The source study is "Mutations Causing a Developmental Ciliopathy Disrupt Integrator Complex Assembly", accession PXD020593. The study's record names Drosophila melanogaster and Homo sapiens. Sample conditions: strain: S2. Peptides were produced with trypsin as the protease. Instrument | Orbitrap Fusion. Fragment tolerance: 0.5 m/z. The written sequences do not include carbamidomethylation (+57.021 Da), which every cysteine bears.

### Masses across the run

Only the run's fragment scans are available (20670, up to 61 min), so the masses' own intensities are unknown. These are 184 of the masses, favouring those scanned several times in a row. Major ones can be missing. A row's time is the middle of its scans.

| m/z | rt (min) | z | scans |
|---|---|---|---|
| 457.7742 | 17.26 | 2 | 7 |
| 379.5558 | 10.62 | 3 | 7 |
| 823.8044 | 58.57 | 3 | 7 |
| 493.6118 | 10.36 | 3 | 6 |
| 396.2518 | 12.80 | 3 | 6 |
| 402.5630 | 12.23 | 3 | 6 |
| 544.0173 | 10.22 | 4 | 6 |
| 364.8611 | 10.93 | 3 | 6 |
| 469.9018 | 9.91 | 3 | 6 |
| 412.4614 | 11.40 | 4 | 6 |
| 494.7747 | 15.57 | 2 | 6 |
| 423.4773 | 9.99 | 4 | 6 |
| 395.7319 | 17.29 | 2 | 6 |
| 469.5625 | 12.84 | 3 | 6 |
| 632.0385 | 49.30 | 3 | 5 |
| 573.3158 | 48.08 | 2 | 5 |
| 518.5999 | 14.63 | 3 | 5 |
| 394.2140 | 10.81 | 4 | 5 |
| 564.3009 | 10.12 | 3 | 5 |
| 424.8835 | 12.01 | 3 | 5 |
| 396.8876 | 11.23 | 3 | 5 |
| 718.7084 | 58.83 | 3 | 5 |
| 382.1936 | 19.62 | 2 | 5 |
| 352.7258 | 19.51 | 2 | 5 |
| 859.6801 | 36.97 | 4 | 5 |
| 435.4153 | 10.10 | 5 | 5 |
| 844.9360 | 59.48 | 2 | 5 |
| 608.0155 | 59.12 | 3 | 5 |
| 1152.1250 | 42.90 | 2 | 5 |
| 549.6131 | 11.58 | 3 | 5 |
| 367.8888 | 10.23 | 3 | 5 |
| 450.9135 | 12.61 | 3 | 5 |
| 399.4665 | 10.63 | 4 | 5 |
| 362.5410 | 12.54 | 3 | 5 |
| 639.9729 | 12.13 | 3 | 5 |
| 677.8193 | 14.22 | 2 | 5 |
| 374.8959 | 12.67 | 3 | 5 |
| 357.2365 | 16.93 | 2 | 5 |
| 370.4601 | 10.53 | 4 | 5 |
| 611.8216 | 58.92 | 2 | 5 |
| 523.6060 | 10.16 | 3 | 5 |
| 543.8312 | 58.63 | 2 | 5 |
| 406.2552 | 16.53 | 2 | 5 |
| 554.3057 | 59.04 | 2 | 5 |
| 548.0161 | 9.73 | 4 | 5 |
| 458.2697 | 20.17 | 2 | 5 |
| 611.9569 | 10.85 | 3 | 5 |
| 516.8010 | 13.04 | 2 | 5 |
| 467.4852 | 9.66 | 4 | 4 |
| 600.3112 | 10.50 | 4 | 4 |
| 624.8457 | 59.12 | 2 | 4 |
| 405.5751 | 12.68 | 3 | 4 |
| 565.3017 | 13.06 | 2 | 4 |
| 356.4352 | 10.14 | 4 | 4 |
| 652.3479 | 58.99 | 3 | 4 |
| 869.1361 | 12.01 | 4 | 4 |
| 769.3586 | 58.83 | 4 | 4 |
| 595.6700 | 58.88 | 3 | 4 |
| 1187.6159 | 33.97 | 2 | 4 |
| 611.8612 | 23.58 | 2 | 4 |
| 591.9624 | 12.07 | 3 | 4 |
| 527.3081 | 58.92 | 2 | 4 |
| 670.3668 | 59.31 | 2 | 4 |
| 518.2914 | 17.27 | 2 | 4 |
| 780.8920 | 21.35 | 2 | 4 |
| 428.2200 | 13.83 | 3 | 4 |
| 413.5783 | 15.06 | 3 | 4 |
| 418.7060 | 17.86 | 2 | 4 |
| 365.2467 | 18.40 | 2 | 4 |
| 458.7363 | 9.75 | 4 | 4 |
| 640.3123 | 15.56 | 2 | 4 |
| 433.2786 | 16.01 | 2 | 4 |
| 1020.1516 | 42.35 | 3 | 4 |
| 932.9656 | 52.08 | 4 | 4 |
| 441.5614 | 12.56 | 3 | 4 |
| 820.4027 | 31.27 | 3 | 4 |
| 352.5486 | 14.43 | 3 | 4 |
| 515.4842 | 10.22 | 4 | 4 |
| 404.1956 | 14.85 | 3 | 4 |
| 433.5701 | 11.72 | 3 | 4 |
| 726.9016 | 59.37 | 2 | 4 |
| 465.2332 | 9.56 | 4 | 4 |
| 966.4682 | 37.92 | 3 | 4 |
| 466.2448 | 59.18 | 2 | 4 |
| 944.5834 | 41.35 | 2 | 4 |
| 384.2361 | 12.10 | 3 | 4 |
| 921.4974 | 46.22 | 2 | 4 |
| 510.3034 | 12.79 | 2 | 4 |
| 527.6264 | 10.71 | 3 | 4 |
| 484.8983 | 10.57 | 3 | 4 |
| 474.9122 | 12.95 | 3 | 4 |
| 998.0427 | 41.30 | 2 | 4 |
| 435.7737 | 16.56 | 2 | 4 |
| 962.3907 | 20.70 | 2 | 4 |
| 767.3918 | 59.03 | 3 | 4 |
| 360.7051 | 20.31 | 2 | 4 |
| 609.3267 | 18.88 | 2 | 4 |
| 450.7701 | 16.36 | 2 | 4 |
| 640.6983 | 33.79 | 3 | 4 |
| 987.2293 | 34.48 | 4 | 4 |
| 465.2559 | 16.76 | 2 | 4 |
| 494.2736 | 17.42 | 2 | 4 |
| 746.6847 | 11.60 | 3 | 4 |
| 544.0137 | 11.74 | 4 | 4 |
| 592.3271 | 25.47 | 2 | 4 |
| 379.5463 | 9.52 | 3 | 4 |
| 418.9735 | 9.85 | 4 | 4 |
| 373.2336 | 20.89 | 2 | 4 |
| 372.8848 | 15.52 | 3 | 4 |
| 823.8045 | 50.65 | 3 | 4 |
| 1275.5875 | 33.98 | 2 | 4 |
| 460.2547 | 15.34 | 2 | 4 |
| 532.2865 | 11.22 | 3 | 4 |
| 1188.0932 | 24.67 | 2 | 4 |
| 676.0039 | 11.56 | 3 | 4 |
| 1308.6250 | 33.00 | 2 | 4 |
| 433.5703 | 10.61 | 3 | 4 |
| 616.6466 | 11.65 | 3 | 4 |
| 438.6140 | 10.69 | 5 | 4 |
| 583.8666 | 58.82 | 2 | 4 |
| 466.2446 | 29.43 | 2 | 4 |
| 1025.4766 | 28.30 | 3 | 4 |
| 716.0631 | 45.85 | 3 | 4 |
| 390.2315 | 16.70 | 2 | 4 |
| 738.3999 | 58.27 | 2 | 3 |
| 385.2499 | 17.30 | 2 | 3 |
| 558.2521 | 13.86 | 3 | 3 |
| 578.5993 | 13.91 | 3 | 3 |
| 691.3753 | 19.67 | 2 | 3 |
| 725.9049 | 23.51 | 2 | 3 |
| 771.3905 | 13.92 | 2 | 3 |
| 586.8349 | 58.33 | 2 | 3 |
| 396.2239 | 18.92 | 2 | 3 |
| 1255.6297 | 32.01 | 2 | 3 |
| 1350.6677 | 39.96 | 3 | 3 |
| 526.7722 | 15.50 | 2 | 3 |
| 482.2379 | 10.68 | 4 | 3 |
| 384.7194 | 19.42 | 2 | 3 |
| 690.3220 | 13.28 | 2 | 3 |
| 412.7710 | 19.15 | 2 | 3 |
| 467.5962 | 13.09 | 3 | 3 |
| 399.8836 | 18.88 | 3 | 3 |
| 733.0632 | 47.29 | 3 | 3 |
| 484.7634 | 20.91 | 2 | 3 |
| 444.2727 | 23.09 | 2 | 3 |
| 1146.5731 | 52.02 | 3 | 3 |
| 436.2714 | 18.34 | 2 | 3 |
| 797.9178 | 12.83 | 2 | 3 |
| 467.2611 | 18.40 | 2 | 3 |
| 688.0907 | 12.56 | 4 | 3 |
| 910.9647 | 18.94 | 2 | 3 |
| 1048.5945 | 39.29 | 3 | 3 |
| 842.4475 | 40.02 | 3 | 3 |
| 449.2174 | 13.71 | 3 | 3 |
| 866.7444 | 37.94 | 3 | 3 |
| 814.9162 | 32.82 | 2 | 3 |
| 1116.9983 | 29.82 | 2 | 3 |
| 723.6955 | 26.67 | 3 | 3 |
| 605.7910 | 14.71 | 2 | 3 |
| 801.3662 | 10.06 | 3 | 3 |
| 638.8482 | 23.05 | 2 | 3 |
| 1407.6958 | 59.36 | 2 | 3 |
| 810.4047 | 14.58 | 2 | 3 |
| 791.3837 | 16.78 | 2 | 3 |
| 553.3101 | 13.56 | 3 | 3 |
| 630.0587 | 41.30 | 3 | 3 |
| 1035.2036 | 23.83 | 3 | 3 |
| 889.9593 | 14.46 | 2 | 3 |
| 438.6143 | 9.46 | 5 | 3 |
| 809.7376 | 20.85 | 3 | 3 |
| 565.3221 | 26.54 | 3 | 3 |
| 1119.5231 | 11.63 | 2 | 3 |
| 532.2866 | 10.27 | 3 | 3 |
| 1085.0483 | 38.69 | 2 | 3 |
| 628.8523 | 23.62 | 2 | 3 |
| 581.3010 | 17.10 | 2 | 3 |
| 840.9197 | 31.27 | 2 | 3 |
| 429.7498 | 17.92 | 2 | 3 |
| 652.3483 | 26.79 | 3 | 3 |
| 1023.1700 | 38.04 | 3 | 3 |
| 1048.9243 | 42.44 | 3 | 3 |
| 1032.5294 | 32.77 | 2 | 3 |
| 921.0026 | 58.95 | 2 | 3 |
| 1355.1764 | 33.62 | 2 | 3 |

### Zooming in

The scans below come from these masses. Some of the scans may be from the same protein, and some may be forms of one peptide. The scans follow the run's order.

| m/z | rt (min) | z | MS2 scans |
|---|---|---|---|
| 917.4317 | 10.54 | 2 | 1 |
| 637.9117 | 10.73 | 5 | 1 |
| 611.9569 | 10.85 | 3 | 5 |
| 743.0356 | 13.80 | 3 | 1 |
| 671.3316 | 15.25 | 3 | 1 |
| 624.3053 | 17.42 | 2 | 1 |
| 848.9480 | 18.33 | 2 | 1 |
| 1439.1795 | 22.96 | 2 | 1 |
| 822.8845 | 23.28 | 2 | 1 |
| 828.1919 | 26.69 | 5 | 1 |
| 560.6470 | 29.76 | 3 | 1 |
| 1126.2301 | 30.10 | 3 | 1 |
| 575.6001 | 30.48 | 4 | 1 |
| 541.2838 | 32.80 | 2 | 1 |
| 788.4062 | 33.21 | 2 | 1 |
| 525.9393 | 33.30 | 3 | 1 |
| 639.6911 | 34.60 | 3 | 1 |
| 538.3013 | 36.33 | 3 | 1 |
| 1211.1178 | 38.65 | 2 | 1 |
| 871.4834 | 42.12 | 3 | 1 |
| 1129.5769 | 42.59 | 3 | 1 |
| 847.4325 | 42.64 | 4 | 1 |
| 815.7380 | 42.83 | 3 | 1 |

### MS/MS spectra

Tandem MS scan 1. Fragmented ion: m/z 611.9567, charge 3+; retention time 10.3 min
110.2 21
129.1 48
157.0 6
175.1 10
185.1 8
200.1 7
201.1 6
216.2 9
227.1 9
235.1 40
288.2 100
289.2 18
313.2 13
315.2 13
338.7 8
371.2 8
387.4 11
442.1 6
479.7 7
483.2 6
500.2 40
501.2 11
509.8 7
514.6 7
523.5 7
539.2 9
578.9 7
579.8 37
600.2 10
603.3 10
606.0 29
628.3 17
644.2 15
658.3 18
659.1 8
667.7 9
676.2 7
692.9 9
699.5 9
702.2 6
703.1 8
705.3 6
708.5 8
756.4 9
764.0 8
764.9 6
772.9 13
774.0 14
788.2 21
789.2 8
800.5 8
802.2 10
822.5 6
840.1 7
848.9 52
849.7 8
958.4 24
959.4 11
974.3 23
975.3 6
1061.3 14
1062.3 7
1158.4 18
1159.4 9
Fragment ions: 288.2 y2+; 848.9 y15++; 500.2 y4+; 235.1 b2+; 579.8 y10++; 606.0 precursor-H2O+++; 974.3 y8+; 788.2 y6+; 658.3 b6-H2O+; 1158.4 y10+; 628.3 y5+; 644.2 y11++; 1061.3 y9+; 774.0 b14++; 501.2 y4+ isotope; 387.4 b7++; 175.1 y1+; 667.7 b12++; 1159.4 y10+ isotope; 692.9 y12++; 800.5 y14++; 338.7 b6++; 789.2 y6+ isotope; 659.1 b6-H2O+ isotope; 676.2 b6+; 1062.3 y9+ isotope; 514.6 b10-H2O++; 483.2 y4-NH3+; 157.0 y1-H2O+; 975.3 y8+ isotope
Proposed peptide: HPSKPEPSGECQPDLR, probability 99%

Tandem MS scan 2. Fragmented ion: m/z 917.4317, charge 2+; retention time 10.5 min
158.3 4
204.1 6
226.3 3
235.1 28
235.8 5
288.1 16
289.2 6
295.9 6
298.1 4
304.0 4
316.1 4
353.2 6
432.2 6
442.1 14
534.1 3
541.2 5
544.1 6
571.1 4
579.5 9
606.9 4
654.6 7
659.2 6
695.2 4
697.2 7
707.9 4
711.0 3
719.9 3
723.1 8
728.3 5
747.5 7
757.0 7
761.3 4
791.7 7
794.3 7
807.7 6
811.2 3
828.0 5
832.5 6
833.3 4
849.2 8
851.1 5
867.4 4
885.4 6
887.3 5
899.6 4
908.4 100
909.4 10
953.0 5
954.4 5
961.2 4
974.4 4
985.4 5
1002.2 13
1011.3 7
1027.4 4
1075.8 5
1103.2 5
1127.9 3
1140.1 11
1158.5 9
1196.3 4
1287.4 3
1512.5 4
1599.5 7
The same neutral mass as scan 1, in a different charge state and at about the same time. Shared peaks include that scan's b2+, y2+, y8+, y10+, y10++ and y15++.
Fragment ions: 908.4 precursor-H2O++; 235.1 b2+; 288.1 y2+; 1158.5 y10+; 579.5 y10++; 849.2 y15++; 757.0 y13++; 659.2 b6-NH3+; 432.2 b4-H2O+; 974.4 y8+; 304.0 b3-H2O+; 1287.4 y11+
Proposed peptide: HPSKPEPSGECQPDLR, probability 90%

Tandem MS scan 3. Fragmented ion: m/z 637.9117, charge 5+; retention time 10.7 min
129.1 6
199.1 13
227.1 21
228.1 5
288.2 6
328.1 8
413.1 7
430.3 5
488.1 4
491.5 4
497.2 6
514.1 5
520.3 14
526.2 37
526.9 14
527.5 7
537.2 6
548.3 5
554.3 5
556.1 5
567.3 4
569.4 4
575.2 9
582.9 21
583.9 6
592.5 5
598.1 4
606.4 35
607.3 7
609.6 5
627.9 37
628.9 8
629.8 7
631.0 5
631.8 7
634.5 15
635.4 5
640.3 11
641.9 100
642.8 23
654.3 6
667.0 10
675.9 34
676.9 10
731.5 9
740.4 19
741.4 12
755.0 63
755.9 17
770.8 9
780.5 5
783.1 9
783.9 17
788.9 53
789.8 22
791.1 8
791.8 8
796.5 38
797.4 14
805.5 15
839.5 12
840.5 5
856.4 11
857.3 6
Fragment ions: no assignments
Proposed peptide: unidentified

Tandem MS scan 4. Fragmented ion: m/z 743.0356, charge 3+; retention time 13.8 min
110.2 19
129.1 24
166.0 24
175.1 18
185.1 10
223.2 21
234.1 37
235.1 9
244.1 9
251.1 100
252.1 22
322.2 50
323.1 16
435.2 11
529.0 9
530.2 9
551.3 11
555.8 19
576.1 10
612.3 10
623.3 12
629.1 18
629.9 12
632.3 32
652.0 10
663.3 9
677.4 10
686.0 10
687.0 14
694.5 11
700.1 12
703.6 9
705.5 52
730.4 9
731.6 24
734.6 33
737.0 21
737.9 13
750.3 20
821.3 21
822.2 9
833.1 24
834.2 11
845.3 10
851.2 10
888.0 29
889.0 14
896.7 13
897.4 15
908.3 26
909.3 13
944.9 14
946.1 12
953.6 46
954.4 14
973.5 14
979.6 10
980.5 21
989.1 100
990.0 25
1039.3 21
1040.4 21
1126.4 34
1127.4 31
Fragment ions: 251.1 b2+; 989.1 y19++; 705.5 y20+++; 322.2 b3+; 953.6 y18++; 1126.4 y11+; 632.3 y12++ or b6-H2O+; 908.3 y9+; 833.1 y16++; 1039.3 y10+; 821.3 y8+; 737.0 precursor-H2O+++; 750.3 y7+; 175.1 y1+; 909.3 y9+ isotope; 623.3 y12-H2O++; 551.3 b10++ or b16+++; 435.2 b4+; 576.1 y5+; 730.4 b14-H2O++; 822.2 y8+ isotope; 663.3 y6+
Proposed peptide: LHAIQSNSLHSMSASSSSVQR, probability 99%

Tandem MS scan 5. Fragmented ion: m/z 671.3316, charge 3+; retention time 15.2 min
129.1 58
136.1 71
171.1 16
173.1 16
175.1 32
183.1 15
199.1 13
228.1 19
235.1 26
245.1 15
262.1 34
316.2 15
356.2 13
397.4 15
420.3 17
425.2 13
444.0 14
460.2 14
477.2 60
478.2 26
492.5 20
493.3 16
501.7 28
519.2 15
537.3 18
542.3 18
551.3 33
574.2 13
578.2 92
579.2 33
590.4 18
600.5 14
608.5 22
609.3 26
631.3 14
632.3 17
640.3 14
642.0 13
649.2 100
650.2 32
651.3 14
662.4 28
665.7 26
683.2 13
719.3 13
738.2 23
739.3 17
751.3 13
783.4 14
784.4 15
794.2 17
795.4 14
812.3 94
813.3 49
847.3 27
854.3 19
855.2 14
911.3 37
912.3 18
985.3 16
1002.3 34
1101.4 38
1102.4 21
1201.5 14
Fragment ions: 649.2 y7+; 812.3 y8+; 578.2 y6+; 136.1 imm Y; 477.2 y5+; 813.3 y8+ isotope; 1101.4 b11+; 911.3 y9+; 1002.3 b10+; 579.2 y6+ isotope; 551.3 b11++; 650.2 y7+ isotope; 175.1 y1+; 501.7 b10++; 478.2 y5+ isotope; 1102.4 b11+ isotope; 912.3 y9+ isotope; 542.3 b11-H2O++; 794.2 y8-H2O+; 420.3 y4+
Proposed peptide: SEM[Oxidation]EGGKPVAVVYATGSSAR, probability 99%

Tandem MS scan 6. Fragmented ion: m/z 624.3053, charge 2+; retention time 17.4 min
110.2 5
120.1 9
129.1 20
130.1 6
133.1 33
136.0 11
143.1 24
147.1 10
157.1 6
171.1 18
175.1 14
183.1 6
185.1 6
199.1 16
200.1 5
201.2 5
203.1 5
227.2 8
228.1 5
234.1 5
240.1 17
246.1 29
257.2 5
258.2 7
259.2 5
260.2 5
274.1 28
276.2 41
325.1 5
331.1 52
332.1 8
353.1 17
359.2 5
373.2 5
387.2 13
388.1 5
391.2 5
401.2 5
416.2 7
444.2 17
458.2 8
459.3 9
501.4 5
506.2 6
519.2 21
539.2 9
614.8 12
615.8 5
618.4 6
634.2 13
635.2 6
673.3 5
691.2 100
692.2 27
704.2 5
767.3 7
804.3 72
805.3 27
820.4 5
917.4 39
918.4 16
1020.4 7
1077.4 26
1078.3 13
Fragment ions: 691.2 y6+; 804.3 y7+; 331.1 b3+; 276.2 y2+; 917.4 y8+; 805.3 y7+ isotope; 692.2 y6+ isotope; 1077.4 y9+; 143.1 a2+; 519.2 y4+; 171.1 b2+; 444.2 b4+; 918.4 y8+ isotope; 175.1 y1+; 1078.3 y9+ isotope; 634.2 y5+; 459.3 y8++; 539.2 b5-H2O+ or y9++; 416.2 a4+; 258.2 y2-H2O+; 157.1 y1-H2O+; 635.2 y5+ isotope; 391.2 y3+; 673.3 y6-H2O+; 373.2 y3-H2O+
Proposed peptide: AVCLIGDQDTR, probability 99%

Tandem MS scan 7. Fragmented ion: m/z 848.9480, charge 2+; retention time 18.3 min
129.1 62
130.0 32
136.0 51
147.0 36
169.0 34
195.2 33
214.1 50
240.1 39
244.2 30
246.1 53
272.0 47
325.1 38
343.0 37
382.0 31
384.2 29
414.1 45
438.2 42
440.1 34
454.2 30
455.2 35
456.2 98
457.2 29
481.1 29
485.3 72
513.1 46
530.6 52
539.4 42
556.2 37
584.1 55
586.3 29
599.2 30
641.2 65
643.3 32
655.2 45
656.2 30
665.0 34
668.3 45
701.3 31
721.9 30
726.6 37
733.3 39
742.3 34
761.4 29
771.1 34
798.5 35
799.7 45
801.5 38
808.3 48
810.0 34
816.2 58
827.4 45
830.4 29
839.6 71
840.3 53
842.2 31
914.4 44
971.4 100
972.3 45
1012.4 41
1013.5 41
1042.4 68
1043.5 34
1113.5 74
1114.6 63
Fragment ions: no assignments
Proposed peptide: unidentified

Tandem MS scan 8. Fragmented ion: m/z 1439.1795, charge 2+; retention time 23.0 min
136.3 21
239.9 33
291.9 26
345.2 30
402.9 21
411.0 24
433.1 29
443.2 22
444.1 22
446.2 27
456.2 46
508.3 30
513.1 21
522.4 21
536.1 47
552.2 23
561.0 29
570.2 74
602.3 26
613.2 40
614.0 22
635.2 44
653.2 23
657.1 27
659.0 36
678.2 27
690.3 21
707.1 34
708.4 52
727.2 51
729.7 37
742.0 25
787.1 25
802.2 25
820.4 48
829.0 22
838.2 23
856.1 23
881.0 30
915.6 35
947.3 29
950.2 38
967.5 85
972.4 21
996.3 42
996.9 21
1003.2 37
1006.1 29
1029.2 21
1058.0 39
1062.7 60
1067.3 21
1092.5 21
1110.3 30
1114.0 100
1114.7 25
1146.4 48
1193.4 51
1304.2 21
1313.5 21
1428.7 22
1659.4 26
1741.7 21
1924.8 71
Fragment ions: 967.5 y9+; 570.2 y6+; 727.2 b7-H2O+; 1193.4 y11+; 820.4 y8+; 456.2 y4+; 411.0 b4-H2O+; 552.2 y6-H2O+; 1067.3 y20++; 513.1 y5+; 690.3 y7-NH3+; 972.4 b9-NH3+
Proposed peptide: IGEEQSTEDAEDGPPELLFIHGGHTAK, probability 90%

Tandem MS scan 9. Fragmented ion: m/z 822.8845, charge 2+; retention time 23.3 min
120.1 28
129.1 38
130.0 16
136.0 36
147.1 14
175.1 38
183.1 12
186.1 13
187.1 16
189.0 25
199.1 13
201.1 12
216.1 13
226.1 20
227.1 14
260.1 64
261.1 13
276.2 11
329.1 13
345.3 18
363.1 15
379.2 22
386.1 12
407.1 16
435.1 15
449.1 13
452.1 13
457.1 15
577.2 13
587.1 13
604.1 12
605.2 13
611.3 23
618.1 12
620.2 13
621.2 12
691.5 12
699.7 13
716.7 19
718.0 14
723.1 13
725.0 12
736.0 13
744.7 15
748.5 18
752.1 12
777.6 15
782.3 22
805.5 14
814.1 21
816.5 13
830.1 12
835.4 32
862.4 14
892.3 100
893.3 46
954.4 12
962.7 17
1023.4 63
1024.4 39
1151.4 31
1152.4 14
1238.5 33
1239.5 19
Fragment ions: 892.3 y8+; 260.1 b3+; 1023.4 y9+; 893.3 y8+ isotope; 1024.4 y9+ isotope; 175.1 y1+; 1238.5 y11+; 835.4 y7+; 1151.4 y10+; 120.1 imm F; 189.0 b2+; 379.2 a4+; 814.1 precursor-H2O++; 1239.5 y11+ isotope; 748.5 y6+ or y14-H2O++; 407.1 b4+; 435.1 y3+; 1152.4 y10+ isotope; 620.2 y5+; 605.2 b6-NH3+; 604.1 b6-H2O+
Proposed peptide: MGAFSQMGSQGQFIR, probability 99%

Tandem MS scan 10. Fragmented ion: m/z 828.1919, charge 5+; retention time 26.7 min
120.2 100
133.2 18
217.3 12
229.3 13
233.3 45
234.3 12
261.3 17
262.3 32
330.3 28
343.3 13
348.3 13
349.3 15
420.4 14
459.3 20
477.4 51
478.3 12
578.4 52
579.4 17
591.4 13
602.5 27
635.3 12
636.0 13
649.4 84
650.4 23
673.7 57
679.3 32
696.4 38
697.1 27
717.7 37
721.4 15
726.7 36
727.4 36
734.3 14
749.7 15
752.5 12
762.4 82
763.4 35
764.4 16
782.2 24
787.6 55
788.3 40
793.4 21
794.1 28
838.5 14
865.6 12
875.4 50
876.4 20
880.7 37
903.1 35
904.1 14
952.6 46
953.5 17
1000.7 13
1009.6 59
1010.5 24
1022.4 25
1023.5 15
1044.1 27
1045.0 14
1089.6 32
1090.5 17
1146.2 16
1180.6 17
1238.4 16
Fragment ions: 120.2 imm F; 649.4 y7+; 762.4 y8+; 1009.6 b19++; 673.7 b19+++; 578.4 y6+; 477.4 y5+; 875.4 y9+; 952.6 b18++; 880.7 b24+++ or y16++; 763.4 y8+ isotope; 903.1 b17++; 262.3 y2+; 1089.6 b20++; 330.3 b6++; 1022.4 y10+; 650.4 y7+ isotope; 876.4 y9+ isotope; 459.3 y5-H2O+; 579.4 y6+ isotope; 1180.6 b11+; 1146.2 b21++; 1023.5 y10+ isotope; 420.4 y4+; 838.5 b16++; 343.3 b3+; 229.3 b2+; 1000.7 b19-H2O++; 478.3 y5+ isotope; 752.5 b14++
Proposed peptide: NNNTSKPSHTVDAHTAEVNCLSFNPYSEFILATGSADK, probability 99%

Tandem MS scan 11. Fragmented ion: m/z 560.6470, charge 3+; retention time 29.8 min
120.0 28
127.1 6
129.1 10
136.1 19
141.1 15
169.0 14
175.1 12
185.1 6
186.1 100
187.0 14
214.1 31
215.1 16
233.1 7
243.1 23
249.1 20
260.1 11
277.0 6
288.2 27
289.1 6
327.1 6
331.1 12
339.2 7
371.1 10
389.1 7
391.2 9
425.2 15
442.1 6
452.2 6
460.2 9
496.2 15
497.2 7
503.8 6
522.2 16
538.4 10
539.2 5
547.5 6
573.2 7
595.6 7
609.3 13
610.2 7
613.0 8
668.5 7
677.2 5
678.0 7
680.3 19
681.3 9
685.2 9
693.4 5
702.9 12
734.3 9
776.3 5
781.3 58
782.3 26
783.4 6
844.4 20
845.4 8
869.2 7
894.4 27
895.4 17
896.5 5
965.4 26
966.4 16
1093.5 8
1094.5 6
Fragment ions: 186.1 a2+; 781.3 y7+; 214.1 b2+; 288.2 y2+; 894.4 y8+; 782.3 y7+ isotope; 965.4 y9+; 680.3 y6+; 895.4 y8+ isotope; 966.4 y9+ isotope; 425.2 y3+; 496.2 y4+; 609.3 y5+; 175.1 y1+; 538.4 y10-H2O++; 391.2 y7++; 681.3 y6+ isotope; 734.3 y13++; 613.0 y11++; 1093.5 y10+; 327.1 b3+; 1094.5 y10+ isotope; 547.5 y10++; 677.2 y12++
Proposed peptide: NVIEMQAITALAHLR, probability 99%

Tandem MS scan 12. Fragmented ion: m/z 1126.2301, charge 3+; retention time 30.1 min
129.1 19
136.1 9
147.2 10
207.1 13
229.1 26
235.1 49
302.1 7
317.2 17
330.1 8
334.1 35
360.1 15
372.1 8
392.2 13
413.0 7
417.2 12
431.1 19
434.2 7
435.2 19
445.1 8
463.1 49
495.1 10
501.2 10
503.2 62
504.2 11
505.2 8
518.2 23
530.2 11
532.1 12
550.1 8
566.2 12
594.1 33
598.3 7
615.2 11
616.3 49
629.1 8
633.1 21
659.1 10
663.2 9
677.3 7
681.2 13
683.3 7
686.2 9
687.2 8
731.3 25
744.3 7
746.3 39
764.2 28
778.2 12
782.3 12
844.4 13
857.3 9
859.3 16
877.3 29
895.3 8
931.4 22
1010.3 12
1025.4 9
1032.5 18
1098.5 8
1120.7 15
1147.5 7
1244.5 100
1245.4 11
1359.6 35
Fragment ions: 129.1 y1-H2O+; 392.2 b7++; 417.2 y3-NH3+; 147.2 y1+; 1025.4 y9+; 686.2 b6+; 1098.5 a10+; 434.2 y3+; 683.3 y12++
Proposed peptide: KIDEAEPLTEEEIQEKENLLSQGFTAWTK, probability 90%

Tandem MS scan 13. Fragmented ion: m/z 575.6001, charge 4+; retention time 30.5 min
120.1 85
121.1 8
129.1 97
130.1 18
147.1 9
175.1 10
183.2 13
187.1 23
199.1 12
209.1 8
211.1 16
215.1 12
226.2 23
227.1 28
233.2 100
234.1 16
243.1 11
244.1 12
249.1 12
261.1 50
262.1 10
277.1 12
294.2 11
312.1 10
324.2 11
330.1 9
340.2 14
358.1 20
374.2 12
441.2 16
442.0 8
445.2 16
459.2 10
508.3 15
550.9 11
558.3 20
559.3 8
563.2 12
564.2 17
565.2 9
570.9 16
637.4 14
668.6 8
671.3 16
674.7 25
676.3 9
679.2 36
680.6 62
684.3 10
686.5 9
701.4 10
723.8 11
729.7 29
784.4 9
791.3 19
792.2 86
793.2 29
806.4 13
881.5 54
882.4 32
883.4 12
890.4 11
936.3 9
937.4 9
Fragment ions: 233.2 a2+; 129.1 y1-H2O+; 120.1 imm F; 680.6 y18+++ or b18+++; 881.5 y8+; 261.1 y2+ or b2+; 882.4 y8+ isotope; 558.3 y5+; 445.2 y4+; 441.2 y8++; 671.3 y6+; 374.2 y3+; 244.1 y2-NH3+ or b2-NH3+; 243.1 b2-H2O+ or y2-H2O+; 459.2 b4-H2O+; 784.4 y7+; 147.1 y1+; 686.5 y12++; 559.3 y5+ isotope
Proposed peptide: LFESIKPLFTNKPLILAINK, probability 99%

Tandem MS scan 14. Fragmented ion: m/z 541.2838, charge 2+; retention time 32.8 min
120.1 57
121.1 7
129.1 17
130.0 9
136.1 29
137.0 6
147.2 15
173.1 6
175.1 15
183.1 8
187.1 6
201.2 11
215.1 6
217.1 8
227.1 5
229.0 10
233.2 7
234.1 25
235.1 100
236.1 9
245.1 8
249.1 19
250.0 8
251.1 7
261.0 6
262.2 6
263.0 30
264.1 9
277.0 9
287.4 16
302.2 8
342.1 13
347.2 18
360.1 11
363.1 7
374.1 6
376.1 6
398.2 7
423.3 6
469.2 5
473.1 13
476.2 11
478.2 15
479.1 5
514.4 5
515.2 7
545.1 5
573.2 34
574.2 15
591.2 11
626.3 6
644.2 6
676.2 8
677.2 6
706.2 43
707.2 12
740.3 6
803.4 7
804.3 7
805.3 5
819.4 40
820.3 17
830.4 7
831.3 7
Fragment ions: 235.1 a2+; 120.1 imm F; 706.2 y6+; 819.4 y7+; 263.0 b2+; 234.1 y2+; 347.2 y3+; 820.3 y7+ isotope; 129.1 y1-H2O+; 478.2 y4+; 147.2 y1+; 473.1 b4-H2O+; 707.2 y6+ isotope; 591.2 y5+; 217.1 y2-NH3+; 245.1 b2-H2O+; 830.4 b7-H2O+; 376.1 b3+; 479.1 y4+ isotope
Proposed peptide: DFIDIMLSK, probability 99%

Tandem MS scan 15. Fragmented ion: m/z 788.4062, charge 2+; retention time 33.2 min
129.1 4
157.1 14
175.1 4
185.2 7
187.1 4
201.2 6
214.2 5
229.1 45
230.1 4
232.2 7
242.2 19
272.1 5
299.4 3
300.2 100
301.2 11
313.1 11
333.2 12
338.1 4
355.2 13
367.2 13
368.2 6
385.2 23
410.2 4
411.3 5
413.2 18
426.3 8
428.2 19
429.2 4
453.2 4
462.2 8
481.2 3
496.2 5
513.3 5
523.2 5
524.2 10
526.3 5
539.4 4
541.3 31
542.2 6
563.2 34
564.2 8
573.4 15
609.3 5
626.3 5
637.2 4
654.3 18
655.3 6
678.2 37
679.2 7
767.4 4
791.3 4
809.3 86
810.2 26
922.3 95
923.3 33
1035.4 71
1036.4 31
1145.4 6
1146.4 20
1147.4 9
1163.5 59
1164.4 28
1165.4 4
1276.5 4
Fragment ions: 300.2 b3+; 922.3 y8+; 809.3 y7+; 1035.4 y9+; 1163.5 y10+; 229.1 b2+; 678.2 y6+; 563.2 y5+; 923.3 y8+ isotope; 541.3 b5+; 1036.4 y9+ isotope; 1164.4 y10+ isotope; 810.2 y7+ isotope; 385.2 a4+; 1146.4 y10-NH3+; 654.3 b6+; 413.2 b4+; 573.4 y10-H2O++; 157.1 y1-H2O+; 333.2 y3+; 524.2 b5-NH3+; 1147.4 y10-NH3+ isotope; 564.2 y5+ isotope; 462.2 y4+; 679.2 y6+ isotope; 542.2 b5+ isotope; 655.3 b6+ isotope; 1145.4 y10-H2O+; 201.2 a2+; 272.1 a3+; 513.3 a5+; 523.2 b5-H2O+; 626.3 a6+; 175.1 y1+; 637.2 b6-NH3+; 1276.5 y11+; 767.4 b7+; 791.3 y7-H2O+
Proposed peptide: IDAIQLIMDTETGR, probability 99%

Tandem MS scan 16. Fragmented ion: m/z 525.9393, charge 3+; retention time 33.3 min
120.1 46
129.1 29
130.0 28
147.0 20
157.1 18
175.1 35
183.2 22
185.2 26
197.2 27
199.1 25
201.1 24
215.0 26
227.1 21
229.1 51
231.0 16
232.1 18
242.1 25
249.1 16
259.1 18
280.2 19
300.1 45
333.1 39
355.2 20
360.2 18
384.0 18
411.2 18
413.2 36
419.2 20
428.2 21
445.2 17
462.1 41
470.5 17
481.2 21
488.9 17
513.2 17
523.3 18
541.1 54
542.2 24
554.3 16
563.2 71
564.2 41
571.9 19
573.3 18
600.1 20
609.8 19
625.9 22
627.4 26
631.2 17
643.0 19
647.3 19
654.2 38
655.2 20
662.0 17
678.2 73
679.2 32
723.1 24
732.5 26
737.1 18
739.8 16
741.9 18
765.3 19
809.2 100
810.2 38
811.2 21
The same neutral mass as scan 15, at another charge and at about the same time. The peaks in common include that scan's b5+, b6+, y1+, y3+, y4+, y5+, y6+ and y7+.
Fragment ions: 809.2 y7+; 678.2 y6+; 563.2 y5+; 541.1 b5+; 229.1 b2+; 300.1 b3+; 462.1 y4+; 333.1 y3+; 810.2 y7+ isotope; 654.2 b6+; 413.2 b4+; 175.1 y1+; 679.2 y6+ isotope; 215.0 y2-NH3+; 542.2 b5+ isotope; 655.2 b6+ isotope; 232.1 y2+; 513.2 a5+
Proposed peptide: IDAIQLIMDTETGR, probability 99%

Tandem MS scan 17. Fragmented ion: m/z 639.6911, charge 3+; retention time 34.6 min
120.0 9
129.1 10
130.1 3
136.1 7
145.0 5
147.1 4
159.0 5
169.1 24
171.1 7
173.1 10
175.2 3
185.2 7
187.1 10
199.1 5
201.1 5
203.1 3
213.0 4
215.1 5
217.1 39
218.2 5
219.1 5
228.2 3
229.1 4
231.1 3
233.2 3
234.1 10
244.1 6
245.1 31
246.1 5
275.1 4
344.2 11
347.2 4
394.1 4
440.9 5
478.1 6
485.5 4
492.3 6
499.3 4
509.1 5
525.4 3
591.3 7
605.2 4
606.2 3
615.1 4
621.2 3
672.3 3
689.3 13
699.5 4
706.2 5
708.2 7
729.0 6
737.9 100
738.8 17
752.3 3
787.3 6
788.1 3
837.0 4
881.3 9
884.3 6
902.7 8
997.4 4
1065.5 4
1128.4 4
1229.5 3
Against scan 14, this peptide measures about 835.50 Da heavier. The peaks in common include scan 14's y1+, y2+, y3+, y4+, y5+ and y6+.
Fragment ions: 737.9 y13++; 217.1 a2+; 245.1 b2+; 689.3 y12++ or y6-NH3+; 344.2 b3+; 129.1 y1-H2O+; 234.1 y2+; 120.0 imm F; 591.3 y5+; 478.1 y4+; 787.3 y14++; 706.2 y6+; 837.0 y15++; 347.2 y3+; 147.1 y1+; 605.2 y10++
Proposed peptide: IMVVPPAKDFIDIMLSK, probability 99%

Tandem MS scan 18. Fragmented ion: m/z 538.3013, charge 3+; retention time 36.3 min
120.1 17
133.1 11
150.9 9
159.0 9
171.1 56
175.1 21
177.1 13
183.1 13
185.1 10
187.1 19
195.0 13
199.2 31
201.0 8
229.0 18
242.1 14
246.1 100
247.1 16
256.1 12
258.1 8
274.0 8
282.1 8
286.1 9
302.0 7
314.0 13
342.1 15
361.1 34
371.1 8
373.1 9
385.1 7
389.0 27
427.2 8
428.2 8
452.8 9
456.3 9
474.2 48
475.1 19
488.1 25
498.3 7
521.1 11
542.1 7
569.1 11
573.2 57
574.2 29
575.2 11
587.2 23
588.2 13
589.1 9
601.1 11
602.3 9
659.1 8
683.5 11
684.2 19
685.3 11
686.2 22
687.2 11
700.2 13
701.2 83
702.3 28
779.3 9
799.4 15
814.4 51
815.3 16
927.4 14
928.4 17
Fragment ions: 246.1 y2+; 701.2 y6+; 573.2 y5+; 171.1 a2+; 814.4 y7+; 474.2 y4+; 361.1 y3+; 199.2 b2+; 574.2 y5+ isotope; 702.3 y6+ isotope; 587.2 b6+; 686.2 b7+; 175.1 y1+; 684.2 b13++ or y6-NH3+; 475.1 y4+ isotope; 229.0 y2-NH3+; 815.3 y7+ isotope; 799.4 b8+; 927.4 y8+; 314.0 b3+; 687.2 b7+ isotope; 286.1 a3+; 385.1 b4+
Proposed peptide: VVDASDVLLQVLDAR, probability 99%

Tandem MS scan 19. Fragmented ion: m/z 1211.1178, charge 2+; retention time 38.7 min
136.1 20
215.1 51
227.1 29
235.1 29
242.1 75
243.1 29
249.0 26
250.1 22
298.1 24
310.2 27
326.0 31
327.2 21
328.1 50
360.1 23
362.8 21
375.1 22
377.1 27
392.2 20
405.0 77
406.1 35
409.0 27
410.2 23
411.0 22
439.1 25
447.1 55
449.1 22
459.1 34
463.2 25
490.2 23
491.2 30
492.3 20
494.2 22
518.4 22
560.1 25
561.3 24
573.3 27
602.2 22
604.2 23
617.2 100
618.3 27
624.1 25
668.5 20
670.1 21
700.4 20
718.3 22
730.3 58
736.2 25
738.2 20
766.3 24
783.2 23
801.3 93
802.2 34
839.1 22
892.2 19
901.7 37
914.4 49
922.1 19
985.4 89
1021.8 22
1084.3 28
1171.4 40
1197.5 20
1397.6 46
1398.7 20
Fragment ions: 617.2 y6+; 801.3 y8+; 985.4 y10+; 405.0 b4+; 242.1 b3+; 730.3 y7+; 447.1 y4+; 914.4 y9+; 1397.6 y14+; 1171.4 y12+; 802.2 y8+ isotope; 377.1 a4+; 618.3 y6+ isotope; 560.1 y5+; 766.3 a7+; 490.2 a5+; 360.1 y3+; 1398.7 y14+ isotope
Proposed peptide: GIAYIEFDDPESVALALGLSGQR, probability 99%

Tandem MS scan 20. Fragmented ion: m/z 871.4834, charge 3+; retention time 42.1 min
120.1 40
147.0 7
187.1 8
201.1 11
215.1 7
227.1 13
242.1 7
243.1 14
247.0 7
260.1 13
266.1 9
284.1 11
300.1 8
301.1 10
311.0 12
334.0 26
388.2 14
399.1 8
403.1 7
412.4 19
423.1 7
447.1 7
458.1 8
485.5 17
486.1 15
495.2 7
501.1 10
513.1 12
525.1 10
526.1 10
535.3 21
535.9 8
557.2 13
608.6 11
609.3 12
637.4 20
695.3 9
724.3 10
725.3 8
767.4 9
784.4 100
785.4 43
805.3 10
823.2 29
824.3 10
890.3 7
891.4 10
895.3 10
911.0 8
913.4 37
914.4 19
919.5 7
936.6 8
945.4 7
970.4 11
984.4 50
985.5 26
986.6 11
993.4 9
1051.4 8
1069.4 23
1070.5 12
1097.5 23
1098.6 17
Fragment ions: 784.4 y7+; 984.4 y9+; 785.4 y7+ isotope; 120.1 imm F; 913.4 y8+; 823.2 b8+; 985.5 y9+ isotope; 1069.4 b10+; 1097.5 y10+; 637.4 b12++; 914.4 y8+ isotope; 1098.6 y10+ isotope; 388.2 y3+; 260.1 y2+; 513.1 b5+; 1070.5 b10+ isotope; 970.4 b9+; 895.3 y16++ or y8-H2O+; 501.1 y4+; 724.3 b7+; 824.3 b8+ isotope; 805.3 b8-H2O+; 767.4 y7-NH3+; 1051.4 b10-H2O+; 495.2 b5-H2O+; 945.4 y17++; 242.1 y2-H2O+; 147.0 y1+
Proposed peptide: QALEAPNVFVFGELLAEPSVLQLK, probability 99%

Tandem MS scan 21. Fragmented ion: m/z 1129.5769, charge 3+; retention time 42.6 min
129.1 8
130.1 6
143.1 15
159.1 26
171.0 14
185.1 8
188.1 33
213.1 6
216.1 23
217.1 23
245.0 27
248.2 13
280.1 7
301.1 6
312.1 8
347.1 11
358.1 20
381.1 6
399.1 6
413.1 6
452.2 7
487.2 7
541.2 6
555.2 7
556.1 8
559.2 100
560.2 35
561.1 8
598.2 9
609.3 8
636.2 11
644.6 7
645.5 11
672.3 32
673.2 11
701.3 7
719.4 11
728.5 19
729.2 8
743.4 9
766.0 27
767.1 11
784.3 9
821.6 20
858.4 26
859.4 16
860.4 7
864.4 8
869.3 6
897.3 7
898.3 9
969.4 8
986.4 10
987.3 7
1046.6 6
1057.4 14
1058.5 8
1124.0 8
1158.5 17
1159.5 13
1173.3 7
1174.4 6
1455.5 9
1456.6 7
Fragment ions: 559.2 y5+; 560.2 y5+ isotope; 188.1 a2+; 672.3 y6+; 858.4 y7+; 159.1 imm W; 216.1 b2+; 821.6 y14++; 728.5 y13++; 1158.5 y10+; 859.4 y7+ isotope; 1057.4 y9+; 248.2 y2+; 1159.5 y10+ isotope; 673.2 y6+ isotope; 636.2 y11++; 347.1 y3+; 986.4 y8+; 556.1 b5-NH3+; 129.1 y1-H2O+; 864.4 b15-H2O++; 280.1 y5++; 555.2 b5-H2O+; 987.3 y8+ isotope; 1046.6 y18++; 541.2 y5-H2O+
Proposed peptide: NTPFLYDLVMTHALEWPSLTAQWLPDVTK, probability 90%

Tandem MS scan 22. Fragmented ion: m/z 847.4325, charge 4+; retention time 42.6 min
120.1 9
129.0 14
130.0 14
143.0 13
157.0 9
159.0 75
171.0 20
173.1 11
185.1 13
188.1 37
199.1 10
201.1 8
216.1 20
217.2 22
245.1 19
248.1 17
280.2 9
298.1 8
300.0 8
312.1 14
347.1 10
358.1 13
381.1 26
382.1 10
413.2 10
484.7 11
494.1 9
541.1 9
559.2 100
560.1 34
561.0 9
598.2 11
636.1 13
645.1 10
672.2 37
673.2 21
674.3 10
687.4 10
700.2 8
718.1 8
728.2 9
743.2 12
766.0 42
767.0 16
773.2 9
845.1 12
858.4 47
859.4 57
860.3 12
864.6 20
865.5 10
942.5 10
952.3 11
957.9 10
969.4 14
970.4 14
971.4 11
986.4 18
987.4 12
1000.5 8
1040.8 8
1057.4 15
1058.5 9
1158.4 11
Same neutral mass as scan 21, at another charge and at about the same time. Shared peaks include scan 21's y3+, y5+, y5++, y6+, y7+, y8+, y9+ and y10+.
Fragment ions: 559.2 y5+; 159.0 imm W; 858.4 y7+; 188.1 a2+; 672.2 y6+; 560.1 y5+ isotope; 673.2 y6+ isotope; 216.1 b2+; 864.6 b15-H2O++; 986.4 y8+; 248.1 y2+; 1057.4 y9+; 129.0 y1-H2O+; 987.4 y8+ isotope; 1158.4 y10+; 942.5 y16++; 347.1 y3+; 280.2 y5++; 120.1 imm F
Proposed peptide: NTPFLYDLVMTHALEWPSLTAQWLPDVTK, probability 90%

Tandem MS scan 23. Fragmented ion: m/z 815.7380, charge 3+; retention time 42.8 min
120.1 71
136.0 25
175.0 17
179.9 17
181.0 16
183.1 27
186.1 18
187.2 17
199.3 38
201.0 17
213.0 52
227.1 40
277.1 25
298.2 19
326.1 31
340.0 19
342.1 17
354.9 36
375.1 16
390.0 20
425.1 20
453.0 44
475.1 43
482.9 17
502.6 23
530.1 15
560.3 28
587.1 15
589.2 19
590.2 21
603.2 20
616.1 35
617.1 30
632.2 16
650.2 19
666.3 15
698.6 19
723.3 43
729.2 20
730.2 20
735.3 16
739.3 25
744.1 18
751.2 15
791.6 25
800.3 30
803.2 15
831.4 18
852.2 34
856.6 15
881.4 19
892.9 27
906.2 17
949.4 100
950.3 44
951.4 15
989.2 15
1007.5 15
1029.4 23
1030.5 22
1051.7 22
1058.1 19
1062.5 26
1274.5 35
Fragment ions: 949.4 y8+; 950.3 y8+ isotope; 453.0 b4+; 723.3 y6+; 475.1 y8++; 227.1 b4++; 616.1 b5+; 1274.5 y11+; 852.2 y7+; 800.3 b7+; 560.3 y5+; 1062.5 y9+; 136.0 imm Y; 425.1 a4+; 729.2 b6+; 340.0 b3+; 589.2 y10++; 175.0 y1+
Proposed peptide: [Gln->pyro-Glu]-QMPIYLAEELPDLPEYSAINR, probability 99%

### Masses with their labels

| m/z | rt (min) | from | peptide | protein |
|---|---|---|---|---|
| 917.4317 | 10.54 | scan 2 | HPSKPEPSGECQPDLR | Caf1-55 |
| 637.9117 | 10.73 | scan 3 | not assigned | - |
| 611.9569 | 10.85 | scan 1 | HPSKPEPSGECQPDLR | Caf1-55 |
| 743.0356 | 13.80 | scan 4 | LHAIQSNSLHSMSASSSSVQR | Dp |
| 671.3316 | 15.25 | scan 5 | SEM[Oxidation]EGGKPVAVVYATGSSAR | Dp |
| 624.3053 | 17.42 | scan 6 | AVCLIGDQDTR | Iswi |
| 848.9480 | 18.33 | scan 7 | not assigned | - |
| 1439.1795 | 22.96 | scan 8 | IGEEQSTEDAEDGPPELLFIHGGHTAK | Caf1-55 |
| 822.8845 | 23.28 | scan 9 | MGAFSQMGSQGQFIR | Dp |
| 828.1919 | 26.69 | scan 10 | NNNTSKPSHTVDAHTAEVNCLSFNPYSEFILATGSADK | Caf1-55 |
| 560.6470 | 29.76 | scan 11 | NVIEMQAITALAHLR | Non1 |
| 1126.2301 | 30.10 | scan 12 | KIDEAEPLTEEEIQEKENLLSQGFTAWTK | Iswi |
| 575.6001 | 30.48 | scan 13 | LFESIKPLFTNKPLILAINK | Non1 |
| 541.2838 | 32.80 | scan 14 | DFIDIMLSK | Non1 |
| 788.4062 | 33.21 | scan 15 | IDAIQLIMDTETGR | Caper |
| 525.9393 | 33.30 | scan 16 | IDAIQLIMDTETGR | Caper |
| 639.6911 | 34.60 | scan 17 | IMVVPPAKDFIDIMLSK | Non1 |
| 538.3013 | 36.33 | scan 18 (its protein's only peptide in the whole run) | VVDASDVLLQVLDAR | Ns2 (rests on one peptide) |
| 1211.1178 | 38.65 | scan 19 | GIAYIEFDDPESVALALGLSGQR | Caper |
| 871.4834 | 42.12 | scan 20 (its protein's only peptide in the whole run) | QALEAPNVFVFGELLAEPSVLQLK | CSN7 (rests on one peptide) |
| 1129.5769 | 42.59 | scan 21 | NTPFLYDLVMTHALEWPSLTAQWLPDVTK | Caf1-55 |
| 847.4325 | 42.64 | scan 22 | NTPFLYDLVMTHALEWPSLTAQWLPDVTK | Caf1-55 |
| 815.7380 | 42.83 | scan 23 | [Gln->pyro-Glu]-QMPIYLAEELPDLPEYSAINR | E(Pc) |

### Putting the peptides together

- Scans 1, 2, 8, 10, 21 and 22: 4 peptides of Chromatin assembly factor 1 p55 subunit (Caf1-55, Q24572). These scans cover residues 31-59, 161-176, 263-300 and 354-380 of its 430 residues.
- Scans 4, 5 and 9: 3 peptides of Transcription factor Dp (Dp, Q24318). These scans cover residues 36-55, 69-83 and 139-159 of its 445 residues.
- Scans 6 and 12: 2 peptides of Chromatin-remodeling complex ATPase chain Iswi (Iswi, Q24368). These scans cover residues 205-215 and 774-802 of its 1027 residues.
- Scans 11, 13, 14 and 17: 4 peptides of Nucleolar GTP-binding protein 1 (Non1, Q9V411). These scans cover residues 9-25, 234-248 and 271-290 of its 652 residues.
- Scans 15, 16 and 19: 2 peptides of Caper, isoform A (Caper, Q9VM49). These scans cover residues 279-301 and 361-374 of its 594 residues.